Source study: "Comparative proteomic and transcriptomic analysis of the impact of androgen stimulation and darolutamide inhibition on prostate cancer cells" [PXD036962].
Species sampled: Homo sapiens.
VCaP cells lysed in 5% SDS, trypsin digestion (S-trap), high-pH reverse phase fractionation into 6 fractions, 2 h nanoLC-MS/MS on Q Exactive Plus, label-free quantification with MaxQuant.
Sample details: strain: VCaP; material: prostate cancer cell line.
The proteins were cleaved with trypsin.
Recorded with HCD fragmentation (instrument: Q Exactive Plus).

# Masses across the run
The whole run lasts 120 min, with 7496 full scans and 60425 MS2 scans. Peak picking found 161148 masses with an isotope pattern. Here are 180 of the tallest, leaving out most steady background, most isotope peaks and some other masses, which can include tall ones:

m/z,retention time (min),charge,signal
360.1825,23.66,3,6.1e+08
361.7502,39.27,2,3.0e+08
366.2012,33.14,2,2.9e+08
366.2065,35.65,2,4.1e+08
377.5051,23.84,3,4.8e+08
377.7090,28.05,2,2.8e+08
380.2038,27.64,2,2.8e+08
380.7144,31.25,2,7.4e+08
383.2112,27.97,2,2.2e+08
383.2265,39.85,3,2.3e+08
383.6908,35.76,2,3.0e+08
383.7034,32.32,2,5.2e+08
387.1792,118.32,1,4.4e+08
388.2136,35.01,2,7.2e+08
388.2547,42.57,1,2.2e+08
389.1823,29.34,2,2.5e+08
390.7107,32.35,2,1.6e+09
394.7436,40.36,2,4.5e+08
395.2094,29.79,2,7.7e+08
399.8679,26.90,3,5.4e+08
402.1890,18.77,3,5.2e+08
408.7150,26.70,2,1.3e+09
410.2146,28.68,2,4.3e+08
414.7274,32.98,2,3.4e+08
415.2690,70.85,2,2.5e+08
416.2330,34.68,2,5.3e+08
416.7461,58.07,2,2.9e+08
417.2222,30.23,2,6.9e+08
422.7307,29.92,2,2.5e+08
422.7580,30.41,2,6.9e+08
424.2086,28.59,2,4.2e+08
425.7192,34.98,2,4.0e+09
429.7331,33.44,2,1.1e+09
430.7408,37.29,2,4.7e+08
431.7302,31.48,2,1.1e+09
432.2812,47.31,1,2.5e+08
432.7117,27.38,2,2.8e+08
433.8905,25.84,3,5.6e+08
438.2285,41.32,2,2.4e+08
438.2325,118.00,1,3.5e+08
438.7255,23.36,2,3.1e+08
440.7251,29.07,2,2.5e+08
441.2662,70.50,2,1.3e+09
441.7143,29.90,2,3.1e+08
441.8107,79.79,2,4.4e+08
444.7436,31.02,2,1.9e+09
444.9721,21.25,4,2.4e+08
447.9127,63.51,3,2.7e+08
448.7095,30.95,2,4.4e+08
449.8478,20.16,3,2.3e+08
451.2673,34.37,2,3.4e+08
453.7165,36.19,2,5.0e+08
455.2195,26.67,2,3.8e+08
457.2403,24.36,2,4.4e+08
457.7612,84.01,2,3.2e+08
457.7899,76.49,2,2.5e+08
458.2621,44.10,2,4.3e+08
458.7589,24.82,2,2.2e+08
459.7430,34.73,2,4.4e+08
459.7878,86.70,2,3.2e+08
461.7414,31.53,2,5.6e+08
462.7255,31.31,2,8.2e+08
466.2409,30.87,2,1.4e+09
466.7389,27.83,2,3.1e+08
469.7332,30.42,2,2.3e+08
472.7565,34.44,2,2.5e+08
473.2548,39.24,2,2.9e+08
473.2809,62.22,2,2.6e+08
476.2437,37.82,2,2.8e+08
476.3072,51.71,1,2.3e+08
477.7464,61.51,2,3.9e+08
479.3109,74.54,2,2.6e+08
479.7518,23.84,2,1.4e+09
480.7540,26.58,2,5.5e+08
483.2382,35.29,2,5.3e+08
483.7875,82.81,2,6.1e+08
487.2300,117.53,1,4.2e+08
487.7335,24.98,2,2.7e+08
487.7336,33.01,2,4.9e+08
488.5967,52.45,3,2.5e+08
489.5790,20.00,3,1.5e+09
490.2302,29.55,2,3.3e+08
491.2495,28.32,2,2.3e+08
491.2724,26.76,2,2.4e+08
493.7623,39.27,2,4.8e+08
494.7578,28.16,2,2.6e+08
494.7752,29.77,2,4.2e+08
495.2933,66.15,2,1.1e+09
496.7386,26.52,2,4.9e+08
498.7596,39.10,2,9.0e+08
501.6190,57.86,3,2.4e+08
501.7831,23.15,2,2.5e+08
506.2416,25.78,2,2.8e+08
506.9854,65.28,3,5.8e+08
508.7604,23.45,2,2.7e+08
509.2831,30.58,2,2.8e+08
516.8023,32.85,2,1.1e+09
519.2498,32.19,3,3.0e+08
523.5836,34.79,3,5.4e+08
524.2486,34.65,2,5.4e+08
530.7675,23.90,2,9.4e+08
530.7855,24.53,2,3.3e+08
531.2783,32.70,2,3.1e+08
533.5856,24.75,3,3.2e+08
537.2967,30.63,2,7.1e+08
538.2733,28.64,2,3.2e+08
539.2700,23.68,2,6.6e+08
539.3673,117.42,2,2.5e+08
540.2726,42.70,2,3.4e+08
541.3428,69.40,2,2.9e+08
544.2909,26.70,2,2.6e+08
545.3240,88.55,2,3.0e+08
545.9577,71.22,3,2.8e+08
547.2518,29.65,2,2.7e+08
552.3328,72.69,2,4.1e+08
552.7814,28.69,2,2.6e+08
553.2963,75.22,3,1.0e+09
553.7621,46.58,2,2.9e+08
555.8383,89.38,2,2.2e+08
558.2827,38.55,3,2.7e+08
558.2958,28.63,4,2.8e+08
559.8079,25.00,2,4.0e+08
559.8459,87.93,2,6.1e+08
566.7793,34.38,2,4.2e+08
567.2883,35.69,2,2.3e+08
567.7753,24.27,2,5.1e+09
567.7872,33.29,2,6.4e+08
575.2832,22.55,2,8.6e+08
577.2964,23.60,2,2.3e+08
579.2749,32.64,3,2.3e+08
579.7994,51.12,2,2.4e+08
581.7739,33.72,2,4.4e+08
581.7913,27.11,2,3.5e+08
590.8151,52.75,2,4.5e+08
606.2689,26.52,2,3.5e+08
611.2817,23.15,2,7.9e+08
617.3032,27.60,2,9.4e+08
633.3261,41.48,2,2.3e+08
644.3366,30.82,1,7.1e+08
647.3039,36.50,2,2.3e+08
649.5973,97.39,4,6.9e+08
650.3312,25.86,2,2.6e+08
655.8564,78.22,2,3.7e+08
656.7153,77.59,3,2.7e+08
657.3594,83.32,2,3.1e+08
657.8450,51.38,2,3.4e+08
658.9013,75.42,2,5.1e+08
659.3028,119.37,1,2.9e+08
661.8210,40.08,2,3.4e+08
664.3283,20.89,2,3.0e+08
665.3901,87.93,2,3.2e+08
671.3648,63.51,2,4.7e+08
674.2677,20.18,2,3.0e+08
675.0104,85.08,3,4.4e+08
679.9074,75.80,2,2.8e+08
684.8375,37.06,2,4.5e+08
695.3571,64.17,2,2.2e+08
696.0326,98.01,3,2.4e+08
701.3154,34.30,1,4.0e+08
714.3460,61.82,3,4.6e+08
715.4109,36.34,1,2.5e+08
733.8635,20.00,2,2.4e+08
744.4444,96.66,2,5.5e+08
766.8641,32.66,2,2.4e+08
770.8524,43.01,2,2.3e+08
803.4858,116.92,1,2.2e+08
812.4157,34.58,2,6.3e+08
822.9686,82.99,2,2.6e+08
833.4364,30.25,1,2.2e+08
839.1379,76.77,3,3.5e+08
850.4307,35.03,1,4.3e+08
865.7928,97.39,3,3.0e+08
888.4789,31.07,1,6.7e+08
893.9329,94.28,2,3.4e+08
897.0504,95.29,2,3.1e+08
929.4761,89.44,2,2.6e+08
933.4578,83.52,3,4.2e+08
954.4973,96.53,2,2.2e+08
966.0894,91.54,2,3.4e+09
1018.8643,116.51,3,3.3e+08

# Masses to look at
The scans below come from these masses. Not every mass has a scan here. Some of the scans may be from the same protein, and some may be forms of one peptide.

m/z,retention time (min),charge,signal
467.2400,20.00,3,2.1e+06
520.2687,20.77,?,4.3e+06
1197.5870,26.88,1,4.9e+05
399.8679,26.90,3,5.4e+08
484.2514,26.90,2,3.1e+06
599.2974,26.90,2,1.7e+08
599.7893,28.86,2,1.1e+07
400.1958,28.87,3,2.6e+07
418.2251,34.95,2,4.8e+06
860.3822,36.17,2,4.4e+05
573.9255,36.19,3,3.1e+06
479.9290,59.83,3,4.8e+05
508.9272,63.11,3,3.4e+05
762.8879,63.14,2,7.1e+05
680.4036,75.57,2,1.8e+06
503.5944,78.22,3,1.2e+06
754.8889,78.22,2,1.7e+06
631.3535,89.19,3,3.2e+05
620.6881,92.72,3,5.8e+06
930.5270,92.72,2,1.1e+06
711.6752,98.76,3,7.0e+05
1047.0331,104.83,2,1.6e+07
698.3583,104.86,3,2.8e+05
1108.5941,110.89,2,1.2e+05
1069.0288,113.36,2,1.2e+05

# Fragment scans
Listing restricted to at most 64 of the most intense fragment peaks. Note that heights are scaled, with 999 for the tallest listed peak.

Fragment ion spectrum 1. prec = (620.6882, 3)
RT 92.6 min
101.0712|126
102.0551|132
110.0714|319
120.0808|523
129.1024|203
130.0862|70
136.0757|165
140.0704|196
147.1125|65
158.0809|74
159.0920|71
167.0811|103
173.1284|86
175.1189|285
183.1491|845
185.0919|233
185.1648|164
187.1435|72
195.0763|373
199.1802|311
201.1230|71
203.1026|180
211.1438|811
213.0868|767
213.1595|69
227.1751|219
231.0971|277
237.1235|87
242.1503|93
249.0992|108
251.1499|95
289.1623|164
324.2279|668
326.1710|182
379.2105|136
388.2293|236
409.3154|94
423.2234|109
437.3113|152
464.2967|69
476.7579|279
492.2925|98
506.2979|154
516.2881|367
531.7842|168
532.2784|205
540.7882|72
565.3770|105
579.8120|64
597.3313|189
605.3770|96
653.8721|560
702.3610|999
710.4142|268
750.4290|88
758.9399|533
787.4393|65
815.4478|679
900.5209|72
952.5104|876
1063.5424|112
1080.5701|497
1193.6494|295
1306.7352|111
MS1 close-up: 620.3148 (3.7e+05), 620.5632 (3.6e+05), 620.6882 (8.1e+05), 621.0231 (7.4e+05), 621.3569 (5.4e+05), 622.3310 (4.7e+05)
Labelled peaks: 101.07 -> Imm-Q, 102.06 -> a1, 110.07 -> Imm-H, 159.09 -> Imm-W, 175.12 -> y1, 183.15 -> LP-28 internal, 199.18 -> LL-28 internal, 203.10 -> a2, 211.14 -> LP internal, 213.09 -> b2-18, 227.18 -> LL internal, 231.10 -> b2, 242.15 -> LQ internal, 251.15 -> HL internal, 289.16 -> y2, 324.23 -> LPL internal, 326.17 -> b3-18, 379.21 -> LQH internal, 388.23 -> y3, 423.22 -> b4-18, 437.31 -> LPLL internal, 476.76 -> y7^2, 492.29 -> LLQH internal, 506.30 -> y12^3, 516.29 -> y4, 532.28 -> y8-17^2, 540.79 -> y8^2, 597.33 -> y9^2, 653.87 -> y10^2, 702.36 -> y5, 710.41 -> y11^2, 750.43 -> y12-17^2, 758.94 -> y12^2, 815.45 -> y6, 952.51 -> y7, 1063.54 -> y8-17, 1080.57 -> y8, 1193.65 -> y9, 1306.74 -> y10
Peptide call: ETLPLLLQHLWQVNR [very strong]
Source protein: MMS19 nucleotide excision repair protein homolog (MMS19, Q96T76)

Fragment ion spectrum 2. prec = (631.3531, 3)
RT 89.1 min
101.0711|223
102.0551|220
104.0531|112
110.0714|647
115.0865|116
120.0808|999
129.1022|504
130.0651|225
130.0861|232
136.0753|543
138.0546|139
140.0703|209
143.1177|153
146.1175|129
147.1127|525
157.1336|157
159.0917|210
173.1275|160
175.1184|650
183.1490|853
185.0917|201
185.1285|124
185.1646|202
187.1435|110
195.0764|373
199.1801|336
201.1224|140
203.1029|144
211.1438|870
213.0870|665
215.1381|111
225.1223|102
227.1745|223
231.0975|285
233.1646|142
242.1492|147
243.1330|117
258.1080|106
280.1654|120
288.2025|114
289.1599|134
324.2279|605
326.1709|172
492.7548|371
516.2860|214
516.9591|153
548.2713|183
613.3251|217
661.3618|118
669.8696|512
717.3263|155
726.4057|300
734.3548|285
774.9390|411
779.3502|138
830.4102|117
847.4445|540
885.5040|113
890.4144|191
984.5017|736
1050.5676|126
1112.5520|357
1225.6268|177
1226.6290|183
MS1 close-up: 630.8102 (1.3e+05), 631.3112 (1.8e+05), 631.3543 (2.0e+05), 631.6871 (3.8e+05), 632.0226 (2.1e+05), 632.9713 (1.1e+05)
Relative to scan 1, the neutral mass is about 31.99 Da heavier. Shared peaks include scan 1's b2, y1, y2 and y4. Moved by the same mass, divided by the ion's charge: that scan's y5 to 734.35, y6 to 847.44, y7 to 984.50, y7^2 to 492.75, y8 to 1112.55.
Labelled peaks: 101.07 -> Imm-Q, 102.06 -> a1, 110.07 -> Imm-H, 159.09 -> Imm-W, 175.12 -> y1, 183.15 -> LP-28 internal, 187.14 -> TL-28 internal, 199.18 -> LL-28 internal, 203.10 -> a2, 211.14 -> LP internal, 213.09 -> b2-18, 215.14 -> TL internal, 227.17 -> LL internal, 231.10 -> b2, 242.15 -> LQ internal, 289.16 -> y2, 324.23 -> LPL internal, 326.17 -> b3-18, 492.75 -> y7^2, 516.29 -> y4, 516.96 -> y12^3, 548.27 -> y8-17^2, 613.33 -> y9^2, 661.36 -> y10-17^2, 669.87 -> y10^2, 717.33 -> y5-17, 726.41 -> y11^2, 734.35 -> y5, 774.94 -> y12^2, 830.41 -> y6-17, 847.44 -> y6, 984.50 -> y7, 1112.55 -> y8, 1225.63 -> y9, 1226.63 -> y9+i
Peptide call: ETLPLLLQHLW[+31.9898]QVNR [strong]
Source protein: MMS19 nucleotide excision repair protein homolog (MMS19, Q96T76)

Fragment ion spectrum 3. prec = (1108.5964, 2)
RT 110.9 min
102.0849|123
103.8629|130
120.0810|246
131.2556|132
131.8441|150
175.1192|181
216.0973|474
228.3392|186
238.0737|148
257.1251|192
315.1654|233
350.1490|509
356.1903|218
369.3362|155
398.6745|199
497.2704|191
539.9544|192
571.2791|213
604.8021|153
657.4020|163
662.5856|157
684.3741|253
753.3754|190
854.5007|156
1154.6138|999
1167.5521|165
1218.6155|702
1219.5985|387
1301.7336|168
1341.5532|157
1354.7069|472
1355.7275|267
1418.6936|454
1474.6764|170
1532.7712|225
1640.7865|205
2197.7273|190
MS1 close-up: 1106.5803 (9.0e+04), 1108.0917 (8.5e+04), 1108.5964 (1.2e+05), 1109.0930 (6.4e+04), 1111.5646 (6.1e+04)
Labelled peaks: 175.12 -> y1, 216.10 -> b2, 315.17 -> b3, 356.19 -> QVQ internal, 571.28 -> b5, 657.40 -> y6, 684.37 -> b6, 1154.61 -> y10-64, 1218.62 -> y10
Peptide call: SQVQQLISLPMWM[+15.9949]GLQLAR isolated at M+1 [weak]; SQVQQLISLPM[+15.9949]WMGLQLAR isolated at M+1 [very weak]
The site of the modification is ambiguous.
Source protein: RNA helicase aquarius (AQR, O60306)

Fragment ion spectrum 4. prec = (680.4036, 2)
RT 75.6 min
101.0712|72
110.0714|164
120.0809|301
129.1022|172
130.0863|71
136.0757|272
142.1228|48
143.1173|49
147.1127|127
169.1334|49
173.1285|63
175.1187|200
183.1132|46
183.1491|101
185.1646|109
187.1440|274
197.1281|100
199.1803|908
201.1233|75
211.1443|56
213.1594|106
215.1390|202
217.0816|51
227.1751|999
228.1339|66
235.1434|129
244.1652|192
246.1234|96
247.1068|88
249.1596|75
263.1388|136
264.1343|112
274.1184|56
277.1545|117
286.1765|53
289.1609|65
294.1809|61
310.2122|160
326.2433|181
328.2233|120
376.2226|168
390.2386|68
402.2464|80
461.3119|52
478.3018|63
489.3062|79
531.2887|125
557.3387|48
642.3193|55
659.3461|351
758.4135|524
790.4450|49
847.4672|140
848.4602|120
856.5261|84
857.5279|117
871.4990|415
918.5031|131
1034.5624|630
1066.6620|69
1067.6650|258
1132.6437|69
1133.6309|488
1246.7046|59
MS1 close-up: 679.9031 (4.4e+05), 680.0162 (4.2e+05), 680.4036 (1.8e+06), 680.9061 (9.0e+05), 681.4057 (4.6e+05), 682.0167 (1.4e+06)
Labelled peaks: 101.07 -> Imm-Q, 136.08 -> Imm-Y, 175.12 -> y1, 185.16 -> LV-28 internal, 199.18 -> a2, 213.16 -> LV internal, 227.18 -> b2, 228.13 -> VQ internal, 235.14 -> VY-28 internal, 249.16 -> YL-28 internal, 263.14 -> VY internal, 277.15 -> YL internal, 289.16 -> y2, 326.24 -> b3, 376.22 -> LVY internal, 402.25 -> y3, 461.31 -> a4, 489.31 -> b4, 531.29 -> y4, 642.32 -> y5-17, 659.35 -> y5, 758.41 -> y6, 871.50 -> y7, 1034.56 -> y8, 1133.63 -> y9, 1246.70 -> y10
Peptide call: ILVYLVQEINR [very strong]
Source protein: V-type proton ATPase 116 kDa subunit a 2 (ATP6V0A2, Q9Y487)

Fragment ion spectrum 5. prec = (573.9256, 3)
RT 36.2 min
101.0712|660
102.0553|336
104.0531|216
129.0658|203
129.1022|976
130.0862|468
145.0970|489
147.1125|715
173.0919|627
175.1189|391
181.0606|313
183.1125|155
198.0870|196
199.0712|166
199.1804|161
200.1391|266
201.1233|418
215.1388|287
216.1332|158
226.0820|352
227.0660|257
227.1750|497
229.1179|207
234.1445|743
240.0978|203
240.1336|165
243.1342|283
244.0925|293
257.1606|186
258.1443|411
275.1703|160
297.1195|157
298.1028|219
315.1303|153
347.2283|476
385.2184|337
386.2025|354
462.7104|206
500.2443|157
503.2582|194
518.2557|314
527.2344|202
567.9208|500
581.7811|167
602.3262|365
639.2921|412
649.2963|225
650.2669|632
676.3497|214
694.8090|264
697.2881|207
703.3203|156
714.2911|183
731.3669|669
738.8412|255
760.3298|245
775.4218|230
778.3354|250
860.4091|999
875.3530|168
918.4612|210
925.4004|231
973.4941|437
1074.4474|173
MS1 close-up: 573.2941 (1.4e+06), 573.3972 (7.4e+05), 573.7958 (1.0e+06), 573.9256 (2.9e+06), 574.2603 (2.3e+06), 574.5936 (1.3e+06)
Labelled peaks: 101.07 -> a1, 102.06 -> Imm-E, 104.05 -> Imm-M, 129.10 -> y1-18, 130.09 -> y1-17, 147.11 -> y1, 201.12 -> LD-28 internal, 226.08 -> b2-18, 227.07 -> b2-17, 229.12 -> LD internal, 244.09 -> b2, 257.16 -> y2-18, 258.14 -> y2-17, 275.17 -> y2, 297.12 -> b3-18, 298.10 -> b3-17, 315.13 -> b3, 385.22 -> y3-18, 386.20 -> y3-17, 462.71 -> b8-18^2, 500.24 -> y4-18, 518.26 -> y4, 527.23 -> b9-18^2, 567.92 -> prec-18^3, 581.78 -> y9^2, 639.29 -> y10^2, 649.30 -> y5, 650.27 -> b11-18^2, 694.81 -> y11-17^2, 697.29 -> b6-17, 703.32 -> y11^2, 714.29 -> b12-18^2, 738.84 -> y12^2, 760.33 -> y6-18, 778.34 -> y6, 875.35 -> y7-18, 925.40 -> b8-17
Peptide call: QDAQDRLDEMDQQK [very strong]
Source protein: Epidermal growth factor receptor substrate 15-like 1 (EPS15L1, Q9UBC2)

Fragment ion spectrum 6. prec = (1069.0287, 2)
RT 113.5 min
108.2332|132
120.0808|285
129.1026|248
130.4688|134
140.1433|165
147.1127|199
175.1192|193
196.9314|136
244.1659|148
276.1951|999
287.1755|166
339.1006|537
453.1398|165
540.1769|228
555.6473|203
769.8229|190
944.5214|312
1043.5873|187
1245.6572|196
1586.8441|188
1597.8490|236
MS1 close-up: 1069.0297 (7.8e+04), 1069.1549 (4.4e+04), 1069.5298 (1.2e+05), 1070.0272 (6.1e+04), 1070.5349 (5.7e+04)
Labelled peaks: 129.10 -> y1-18, 147.11 -> y1, 339.10 -> b2, 453.14 -> b3, 540.18 -> b4, 944.52 -> y8, 1043.59 -> y9, 1245.66 -> y11, 1597.85 -> y15
Peptide call: [+27.9949]-YM[+15.9949]NSGPVVAMVWEGLNVVK [weak]
Source protein: Isoform 3 of Nucleoside diphosphate kinase B (NME2, P22392-2) (or a close relative), if the peptide is right

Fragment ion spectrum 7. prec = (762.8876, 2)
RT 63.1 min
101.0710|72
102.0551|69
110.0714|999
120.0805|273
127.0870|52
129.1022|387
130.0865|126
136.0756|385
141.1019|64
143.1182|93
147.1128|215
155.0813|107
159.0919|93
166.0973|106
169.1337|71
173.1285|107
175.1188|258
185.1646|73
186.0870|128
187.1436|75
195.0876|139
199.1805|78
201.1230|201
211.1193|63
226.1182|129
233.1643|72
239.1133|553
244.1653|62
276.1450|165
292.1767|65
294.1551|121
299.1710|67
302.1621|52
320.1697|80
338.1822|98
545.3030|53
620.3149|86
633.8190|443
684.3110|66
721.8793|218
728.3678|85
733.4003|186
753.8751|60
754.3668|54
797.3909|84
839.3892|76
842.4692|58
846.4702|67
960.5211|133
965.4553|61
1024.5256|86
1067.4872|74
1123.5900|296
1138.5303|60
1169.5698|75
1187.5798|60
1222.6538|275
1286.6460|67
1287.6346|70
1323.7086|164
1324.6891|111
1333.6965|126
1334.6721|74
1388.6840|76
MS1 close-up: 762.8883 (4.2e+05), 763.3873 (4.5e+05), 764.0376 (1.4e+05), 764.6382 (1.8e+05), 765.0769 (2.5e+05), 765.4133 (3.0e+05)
Labelled peaks: 110.07 -> Imm-H, 120.08 -> Imm-F, 136.08 -> Imm-Y, 175.12 -> y1, 211.12 -> a2, 239.11 -> b2, 320.17 -> b3-18, 338.18 -> b3, 620.31 -> y5-64, 684.31 -> y5, 728.37 -> b6, 733.40 -> y6-64, 753.88 -> prec-18^2, 754.37 -> prec-17^2, 797.39 -> y6, 960.52 -> y8-64, 1024.53 -> y8, 1123.59 -> y9-64, 1169.57 -> y9-18, 1187.58 -> y9, 1222.65 -> y10-64, 1286.65 -> y10, 1323.71 -> y11-64
Peptide call: HTVYNIITNFM[+15.9949]R [very strong]
Source protein: MMS19 nucleotide excision repair protein homolog (MMS19, Q96T76)

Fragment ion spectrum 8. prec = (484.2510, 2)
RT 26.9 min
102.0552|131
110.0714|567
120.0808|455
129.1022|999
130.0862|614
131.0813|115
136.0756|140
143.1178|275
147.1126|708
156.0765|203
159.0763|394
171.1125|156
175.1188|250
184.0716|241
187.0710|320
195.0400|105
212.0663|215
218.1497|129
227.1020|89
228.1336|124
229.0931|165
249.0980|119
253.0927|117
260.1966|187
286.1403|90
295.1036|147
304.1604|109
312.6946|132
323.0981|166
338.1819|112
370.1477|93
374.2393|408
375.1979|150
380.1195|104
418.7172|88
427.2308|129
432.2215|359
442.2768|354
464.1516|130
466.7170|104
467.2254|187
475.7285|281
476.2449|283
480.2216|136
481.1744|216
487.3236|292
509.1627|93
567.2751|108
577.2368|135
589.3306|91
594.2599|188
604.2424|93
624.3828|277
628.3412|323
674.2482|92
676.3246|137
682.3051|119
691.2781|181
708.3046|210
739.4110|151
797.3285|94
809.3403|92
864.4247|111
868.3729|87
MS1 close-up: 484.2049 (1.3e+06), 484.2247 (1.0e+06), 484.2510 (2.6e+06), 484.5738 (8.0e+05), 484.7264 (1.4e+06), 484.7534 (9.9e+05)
Labelled peaks: 110.07 -> Imm-H, 129.10 -> y1-18, 130.09 -> y1-17, 147.11 -> y1, 212.07 -> b2-17, 229.09 -> b2, 260.20 -> y2, 312.69 -> y5^2, 374.24 -> y3, 418.72 -> y7-17^2, 427.23 -> y7^2, 464.15 -> b4-17, 480.22 -> NDHI internal, 481.17 -> b4, 487.32 -> y4, 577.24 -> b5-17, 594.26 -> b5, 624.38 -> y5, 691.28 -> b6-17, 708.30 -> b6, 739.41 -> y6
Peptide call: NNDHINLK [very strong]
Source protein: Small ubiquitin-related modifier 2 (SUMO2, P61956)

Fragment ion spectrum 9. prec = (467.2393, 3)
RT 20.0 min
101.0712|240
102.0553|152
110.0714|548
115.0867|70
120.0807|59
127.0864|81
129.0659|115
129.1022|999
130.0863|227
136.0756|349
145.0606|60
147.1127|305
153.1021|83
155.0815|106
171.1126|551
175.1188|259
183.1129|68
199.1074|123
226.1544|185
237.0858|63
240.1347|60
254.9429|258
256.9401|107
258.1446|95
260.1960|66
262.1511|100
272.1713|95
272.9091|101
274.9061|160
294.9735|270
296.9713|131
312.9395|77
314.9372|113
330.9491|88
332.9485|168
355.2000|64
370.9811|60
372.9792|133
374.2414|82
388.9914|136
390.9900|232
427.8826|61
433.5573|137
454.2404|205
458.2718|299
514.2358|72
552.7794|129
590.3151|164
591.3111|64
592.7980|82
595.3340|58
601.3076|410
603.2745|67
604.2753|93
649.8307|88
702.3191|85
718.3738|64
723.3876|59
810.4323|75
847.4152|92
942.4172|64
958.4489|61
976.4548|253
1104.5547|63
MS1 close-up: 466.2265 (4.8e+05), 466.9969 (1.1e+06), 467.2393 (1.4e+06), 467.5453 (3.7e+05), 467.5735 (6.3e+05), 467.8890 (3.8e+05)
Labelled peaks: 101.07 -> Imm-Q, 102.06 -> Imm-E, 129.10 -> y1-18, 130.09 -> y1-17, 147.11 -> y1, 171.11 -> a2, 199.11 -> b2, 260.20 -> y2, 355.20 -> PKE internal, 374.24 -> y3, 433.56 -> y11^3, 552.78 -> y9^2, 590.32 -> y5, 592.80 -> y10-17^2, 601.31 -> y10^2, 649.83 -> y11^2, 718.37 -> y6, 847.42 -> y7, 958.45 -> y8-18, 976.45 -> y8, 1104.55 -> y9
Peptide call: TPPKEEQSENLK [very strong]
Source protein: Protein odr-4 homolog (ODR4, Q5SWX8)

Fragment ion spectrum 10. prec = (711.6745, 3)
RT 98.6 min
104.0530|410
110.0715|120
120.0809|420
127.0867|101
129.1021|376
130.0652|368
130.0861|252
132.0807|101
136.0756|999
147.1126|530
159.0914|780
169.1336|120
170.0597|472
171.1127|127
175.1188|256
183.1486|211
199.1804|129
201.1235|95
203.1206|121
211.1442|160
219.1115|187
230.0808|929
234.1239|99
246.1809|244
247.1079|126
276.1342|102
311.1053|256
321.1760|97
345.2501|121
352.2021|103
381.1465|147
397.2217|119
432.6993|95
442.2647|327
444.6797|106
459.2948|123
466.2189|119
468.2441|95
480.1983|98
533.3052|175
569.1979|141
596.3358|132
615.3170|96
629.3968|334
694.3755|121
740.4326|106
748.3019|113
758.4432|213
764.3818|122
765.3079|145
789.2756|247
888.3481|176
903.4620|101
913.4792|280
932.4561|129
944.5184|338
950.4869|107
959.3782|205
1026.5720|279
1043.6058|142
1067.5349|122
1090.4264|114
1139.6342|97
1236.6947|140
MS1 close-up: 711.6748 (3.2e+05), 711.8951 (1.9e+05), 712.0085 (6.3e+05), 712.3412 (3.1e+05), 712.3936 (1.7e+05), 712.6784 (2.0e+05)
Labelled peaks: no assignments
Peptide call: none found

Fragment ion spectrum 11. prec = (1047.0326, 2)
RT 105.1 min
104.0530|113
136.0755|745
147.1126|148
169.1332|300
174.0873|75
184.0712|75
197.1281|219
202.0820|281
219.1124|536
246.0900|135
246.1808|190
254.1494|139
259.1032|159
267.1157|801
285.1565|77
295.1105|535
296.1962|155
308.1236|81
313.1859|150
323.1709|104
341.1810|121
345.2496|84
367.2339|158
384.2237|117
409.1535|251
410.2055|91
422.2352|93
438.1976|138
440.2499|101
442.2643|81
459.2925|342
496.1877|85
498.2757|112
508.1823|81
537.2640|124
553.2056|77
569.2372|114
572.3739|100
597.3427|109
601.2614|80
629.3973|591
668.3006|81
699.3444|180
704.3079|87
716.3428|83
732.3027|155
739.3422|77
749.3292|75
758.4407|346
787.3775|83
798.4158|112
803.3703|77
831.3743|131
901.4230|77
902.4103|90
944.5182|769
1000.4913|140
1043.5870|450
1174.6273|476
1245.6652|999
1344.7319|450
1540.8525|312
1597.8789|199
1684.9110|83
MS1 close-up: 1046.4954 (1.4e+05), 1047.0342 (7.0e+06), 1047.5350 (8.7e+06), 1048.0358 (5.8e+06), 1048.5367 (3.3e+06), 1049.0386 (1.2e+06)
Labelled peaks: 104.05 -> Imm-M, 136.08 -> Imm-Y, 147.11 -> y1, 169.13 -> PV-28 internal, 174.09 -> NS-28 internal, 184.07 -> NS-18 internal, 197.13 -> PV internal, 202.08 -> NS internal, 246.09 -> MN internal, 246.18 -> y2, 254.15 -> GPV internal, 259.10 -> NSG internal, 267.12 -> a2, 285.16 -> GLN internal, 295.11 -> b2, 296.20 -> PVV internal, 313.19 -> NVV internal, 341.18 -> SGPV internal, 345.25 -> y3, 367.23 -> PVVA internal, 384.22 -> GLNV internal, 409.15 -> b3, 442.26 -> y4-17, 459.29 -> y4, 496.19 -> b4, 498.28 -> PVVAM internal, 553.21 -> b5, 572.37 -> y5, 597.34 -> PVVAMV internal, 629.40 -> y6, 732.30 -> b7-17, 749.33 -> b7, 758.44 -> y7, 831.37 -> b8-17, 901.42 -> b9-18, 902.41 -> b9-17, 944.52 -> y8, 1043.59 -> y9, 1174.63 -> y10, 1245.67 -> y11, 1344.73 -> y12, 1540.85 -> y14, 1597.88 -> y15, 1684.91 -> y16
Peptide call: YMNSGPVVAMVWEGLNVVK [very strong]
Source protein: Isoform 3 of Nucleoside diphosphate kinase B (NME2, P22392-2) (or a close relative)

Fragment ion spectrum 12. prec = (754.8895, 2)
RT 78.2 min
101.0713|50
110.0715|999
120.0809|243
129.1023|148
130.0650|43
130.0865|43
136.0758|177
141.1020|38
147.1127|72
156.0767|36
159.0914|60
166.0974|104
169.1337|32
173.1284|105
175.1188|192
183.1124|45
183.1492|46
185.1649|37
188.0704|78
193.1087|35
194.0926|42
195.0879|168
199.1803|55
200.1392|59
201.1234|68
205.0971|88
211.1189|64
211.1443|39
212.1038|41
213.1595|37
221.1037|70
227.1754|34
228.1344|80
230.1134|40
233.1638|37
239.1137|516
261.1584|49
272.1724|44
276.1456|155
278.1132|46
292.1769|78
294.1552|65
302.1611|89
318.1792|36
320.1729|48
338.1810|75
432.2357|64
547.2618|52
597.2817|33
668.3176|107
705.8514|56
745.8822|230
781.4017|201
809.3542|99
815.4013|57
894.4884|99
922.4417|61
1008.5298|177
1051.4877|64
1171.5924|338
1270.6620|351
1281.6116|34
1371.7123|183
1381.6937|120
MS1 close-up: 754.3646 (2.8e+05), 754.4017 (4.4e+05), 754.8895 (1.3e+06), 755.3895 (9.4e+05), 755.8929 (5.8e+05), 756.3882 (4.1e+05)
Relative to scan 7, the neutral mass is about 16.00 Da lighter. Recurring here: scan 7's b2, b3 and y1. Shifted by that mass: scan 7's y5 to 668.32, y6 to 781.40, y8 to 1008.53, y9 to 1171.59, y10 to 1270.66.
Labelled peaks: 110.07 -> Imm-H, 120.08 -> Imm-F, 136.08 -> Imm-Y, 173.13 -> TV-28 internal, 175.12 -> y1, 183.11 -> TV-18 internal, 199.18 -> II-28 internal, 201.12 -> TV internal, 211.12 -> a2, 221.10 -> b2-18, 227.18 -> II internal, 239.11 -> b2, 278.11 -> YN internal, 320.17 -> b3-18, 338.18 -> b3, 597.28 -> b5-18, 668.32 -> y5, 745.88 -> prec-18^2, 781.40 -> y6, 894.49 -> y7, 1008.53 -> y8, 1171.59 -> y9, 1270.66 -> y10, 1371.71 -> y11
Peptide call: HTVYNIITNFMR [very strong]
Source protein: MMS19 nucleotide excision repair protein homolog (MMS19, Q96T76)
Likely also present: LNTQEIFDDWAR/2 at m/z 754.36, with 228.13 -> b2, 432.24 -> y3, 547.26 -> y4, 809.35 -> y6, 922.44 -> y7, 1051.49 -> y8

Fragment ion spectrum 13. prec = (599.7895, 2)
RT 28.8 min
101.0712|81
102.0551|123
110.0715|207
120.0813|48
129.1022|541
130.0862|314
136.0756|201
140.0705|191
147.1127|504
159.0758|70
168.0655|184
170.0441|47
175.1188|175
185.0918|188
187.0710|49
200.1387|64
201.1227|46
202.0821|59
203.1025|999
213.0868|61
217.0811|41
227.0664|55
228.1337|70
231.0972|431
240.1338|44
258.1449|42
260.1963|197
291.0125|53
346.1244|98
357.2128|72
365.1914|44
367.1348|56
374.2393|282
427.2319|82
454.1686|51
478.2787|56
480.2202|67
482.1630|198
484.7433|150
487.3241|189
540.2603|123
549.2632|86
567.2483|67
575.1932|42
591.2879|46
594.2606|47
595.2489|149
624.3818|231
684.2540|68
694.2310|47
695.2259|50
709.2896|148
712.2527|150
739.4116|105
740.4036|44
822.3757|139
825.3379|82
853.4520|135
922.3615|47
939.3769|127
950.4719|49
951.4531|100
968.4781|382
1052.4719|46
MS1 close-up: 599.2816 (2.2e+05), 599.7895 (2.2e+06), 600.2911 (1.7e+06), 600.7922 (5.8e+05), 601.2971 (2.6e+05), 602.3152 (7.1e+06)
Against scan 8, the neutral mass is about 231.08 Da heavier. The peaks in common include scan 8's y1, y2, y3, y4, y5, y6 and y7^2. Shifted by that mass: scan 8's b4 to 712.25 (b6 here), b5 to 825.34 (b7 here), b6 to 939.38 (b8 here).
Labelled peaks: 102.06 -> Imm-E, 110.07 -> Imm-H, 129.10 -> y1-18, 130.09 -> y1-17, 147.11 -> y1, 200.14 -> IN-28 internal, 203.10 -> a2, 213.09 -> b2-18, 228.13 -> IN internal, 231.10 -> b2, 260.20 -> y2, 346.12 -> b3, 357.21 -> y3-17, 365.19 -> HIN internal, 367.13 -> NDH internal, 374.24 -> y3, 427.23 -> y7^2, 478.28 -> HINL internal, 480.22 -> NDHI internal, 482.16 -> N[+0.9840]NDH internal, 484.74 -> y8^2, 487.32 -> y4, 540.26 -> y9-18^2, 549.26 -> y9^2, 575.19 -> b5, 624.38 -> y5, 684.25 -> a6, 695.23 -> b6-17, 712.25 -> b6, 739.41 -> y6, 825.34 -> b7, 853.45 -> y7, 922.36 -> b8-17, 939.38 -> b8, 950.47 -> y8-18, 951.45 -> y8-17, 968.48 -> y8, 1052.47 -> b9
Peptide call: TEN[+0.9840]NDHINLK [very strong]
Source protein: Small ubiquitin-related modifier 2 (SUMO2, P61956)

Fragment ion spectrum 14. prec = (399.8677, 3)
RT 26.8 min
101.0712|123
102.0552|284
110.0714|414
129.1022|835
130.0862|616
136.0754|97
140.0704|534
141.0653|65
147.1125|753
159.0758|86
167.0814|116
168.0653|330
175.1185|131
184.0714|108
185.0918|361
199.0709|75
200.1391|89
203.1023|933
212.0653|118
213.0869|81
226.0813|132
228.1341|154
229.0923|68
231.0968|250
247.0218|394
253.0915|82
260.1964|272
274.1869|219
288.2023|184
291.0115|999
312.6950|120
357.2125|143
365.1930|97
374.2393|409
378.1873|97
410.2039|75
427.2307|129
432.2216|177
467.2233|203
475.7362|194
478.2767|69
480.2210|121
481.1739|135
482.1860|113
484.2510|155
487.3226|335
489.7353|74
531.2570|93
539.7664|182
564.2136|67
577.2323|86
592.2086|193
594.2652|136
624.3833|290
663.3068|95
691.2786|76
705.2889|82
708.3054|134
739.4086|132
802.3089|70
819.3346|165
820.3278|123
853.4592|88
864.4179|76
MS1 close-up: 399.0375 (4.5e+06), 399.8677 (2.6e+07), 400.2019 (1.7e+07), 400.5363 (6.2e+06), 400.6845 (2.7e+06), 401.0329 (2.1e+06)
Relative to scan 13, the neutral mass is about 0.98 Da lighter. Shared peaks include that scan's y1, y2, y3, y4, y5, y6, y7 and y7^2. Shifted by that mass, divided by the ion's charge: scan 13's y8^2 to 484.25.
Labelled peaks: 102.06 -> Imm-E, 110.07 -> Imm-H, 129.10 -> y1-18, 130.09 -> y1-17, 147.11 -> y1, 200.14 -> IN-28 internal, 203.10 -> a2, 213.09 -> b2-18, 228.13 -> IN internal, 229.09 -> NN internal, 231.10 -> b2, 253.09 -> DH internal, 260.20 -> y2, 312.70 -> y5^2, 357.21 -> y3-17, 365.19 -> HIN internal, 374.24 -> y3, 427.23 -> y7^2, 475.74 -> y8-17^2, 478.28 -> HINL internal, 480.22 -> NDHI internal, 484.25 -> y8^2, 487.32 -> y4, 539.77 -> y9-18^2, 624.38 -> y5, 739.41 -> y6, 853.46 -> y7
Peptide call: TENNDHINLK [very strong]
Source protein: Small ubiquitin-related modifier 2 (SUMO2, P61956)

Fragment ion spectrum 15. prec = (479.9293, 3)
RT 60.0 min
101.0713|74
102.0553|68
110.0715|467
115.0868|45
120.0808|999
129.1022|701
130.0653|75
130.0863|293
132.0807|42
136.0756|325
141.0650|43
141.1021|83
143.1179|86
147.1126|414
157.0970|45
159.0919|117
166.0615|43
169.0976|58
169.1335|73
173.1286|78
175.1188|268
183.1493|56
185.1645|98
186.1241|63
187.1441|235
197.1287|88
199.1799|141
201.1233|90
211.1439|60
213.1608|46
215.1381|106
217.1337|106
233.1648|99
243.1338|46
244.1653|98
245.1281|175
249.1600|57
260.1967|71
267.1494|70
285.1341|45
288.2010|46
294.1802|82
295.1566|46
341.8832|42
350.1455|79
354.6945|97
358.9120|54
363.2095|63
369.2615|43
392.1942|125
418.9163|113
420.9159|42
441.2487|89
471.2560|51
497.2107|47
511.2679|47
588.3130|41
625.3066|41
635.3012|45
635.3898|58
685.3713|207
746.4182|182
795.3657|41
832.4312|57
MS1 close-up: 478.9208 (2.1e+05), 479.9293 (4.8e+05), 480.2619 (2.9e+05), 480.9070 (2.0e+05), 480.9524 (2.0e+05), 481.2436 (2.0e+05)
Labelled peaks: 110.07 -> Imm-H, 120.08 -> Imm-F, 129.10 -> b2^2, 130.09 -> y1-17, 147.11 -> y1, 217.13 -> FP-28 internal, 245.13 -> FP internal, 285.13 -> HF internal, 294.18 -> y2, 295.16 -> b5-17^2, 350.15 -> PDH internal, 392.19 -> FPF internal, 441.25 -> y3, 497.21 -> PDHF internal, 588.31 -> y4, 685.37 -> y5, 832.43 -> y6
Peptide call: KKPDHFPFFFK [very strong]
Source protein: RNA helicase aquarius (AQR, O60306)

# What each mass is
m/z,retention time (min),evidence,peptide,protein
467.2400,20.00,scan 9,TPPKEEQSENLK,ODR4
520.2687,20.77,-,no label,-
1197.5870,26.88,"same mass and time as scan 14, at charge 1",TENNDHINLK,SUMO2
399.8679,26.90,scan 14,TENNDHINLK,SUMO2
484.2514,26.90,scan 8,NNDHINLK,SUMO2
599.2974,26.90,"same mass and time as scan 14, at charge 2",TENNDHINLK,SUMO2
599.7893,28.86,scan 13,TEN[+0.9840]NDHINLK,SUMO2
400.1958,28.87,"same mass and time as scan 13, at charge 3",TEN[+0.9840]NDHINLK,SUMO2
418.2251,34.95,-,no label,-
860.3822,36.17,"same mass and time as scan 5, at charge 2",QDAQDRLDEMDQQK,EPS15L1
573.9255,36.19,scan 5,QDAQDRLDEMDQQK,EPS15L1
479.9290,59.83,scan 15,KKPDHFPFFFK,AQR
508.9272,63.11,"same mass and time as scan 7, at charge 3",HTVYNIITNFM[+15.9949]R,MMS19
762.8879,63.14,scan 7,HTVYNIITNFM[+15.9949]R,MMS19
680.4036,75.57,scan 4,ILVYLVQEINR,ATP6V0A2
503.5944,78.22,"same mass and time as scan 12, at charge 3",HTVYNIITNFMR,MMS19
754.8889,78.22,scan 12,HTVYNIITNFMR,MMS19
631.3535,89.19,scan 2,ETLPLLLQHLW[+31.9898]QVNR,MMS19
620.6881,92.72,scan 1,ETLPLLLQHLWQVNR,MMS19
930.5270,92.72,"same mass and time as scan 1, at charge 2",ETLPLLLQHLWQVNR,MMS19
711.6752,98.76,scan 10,no label,-
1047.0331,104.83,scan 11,YMNSGPVVAMVWEGLNVVK,NME2 (or a close relative)
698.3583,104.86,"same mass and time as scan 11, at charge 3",YMNSGPVVAMVWEGLNVVK,NME2 (or a close relative)
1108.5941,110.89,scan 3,SQVQQLISLPMWM[+15.9949]GLQLAR isolated at M+1 (site uncertain),AQR
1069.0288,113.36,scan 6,[+27.9949]-YM[+15.9949]NSGPVVAMVWEGLNVVK (only a guess),"NME2 (or a close relative), if the peptide is right"

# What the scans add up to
- Scans 1, 2, 7 and 12: 2 peptides of MMS19 nucleotide excision repair protein homolog (MMS19, Q96T76). These scans cover residues 149-160 and 571-585 of its 1030 residues.
- Scans 3 and 15: 2 peptides of RNA helicase aquarius (AQR, O60306). These scans cover residues 114-124 and 164-182 of its 1485 residues.
- Scans 8, 13 and 14: 2 peptides of Small ubiquitin-related modifier 2 (SUMO2, P61956). These scans cover residues 12-21 of its 95 residues.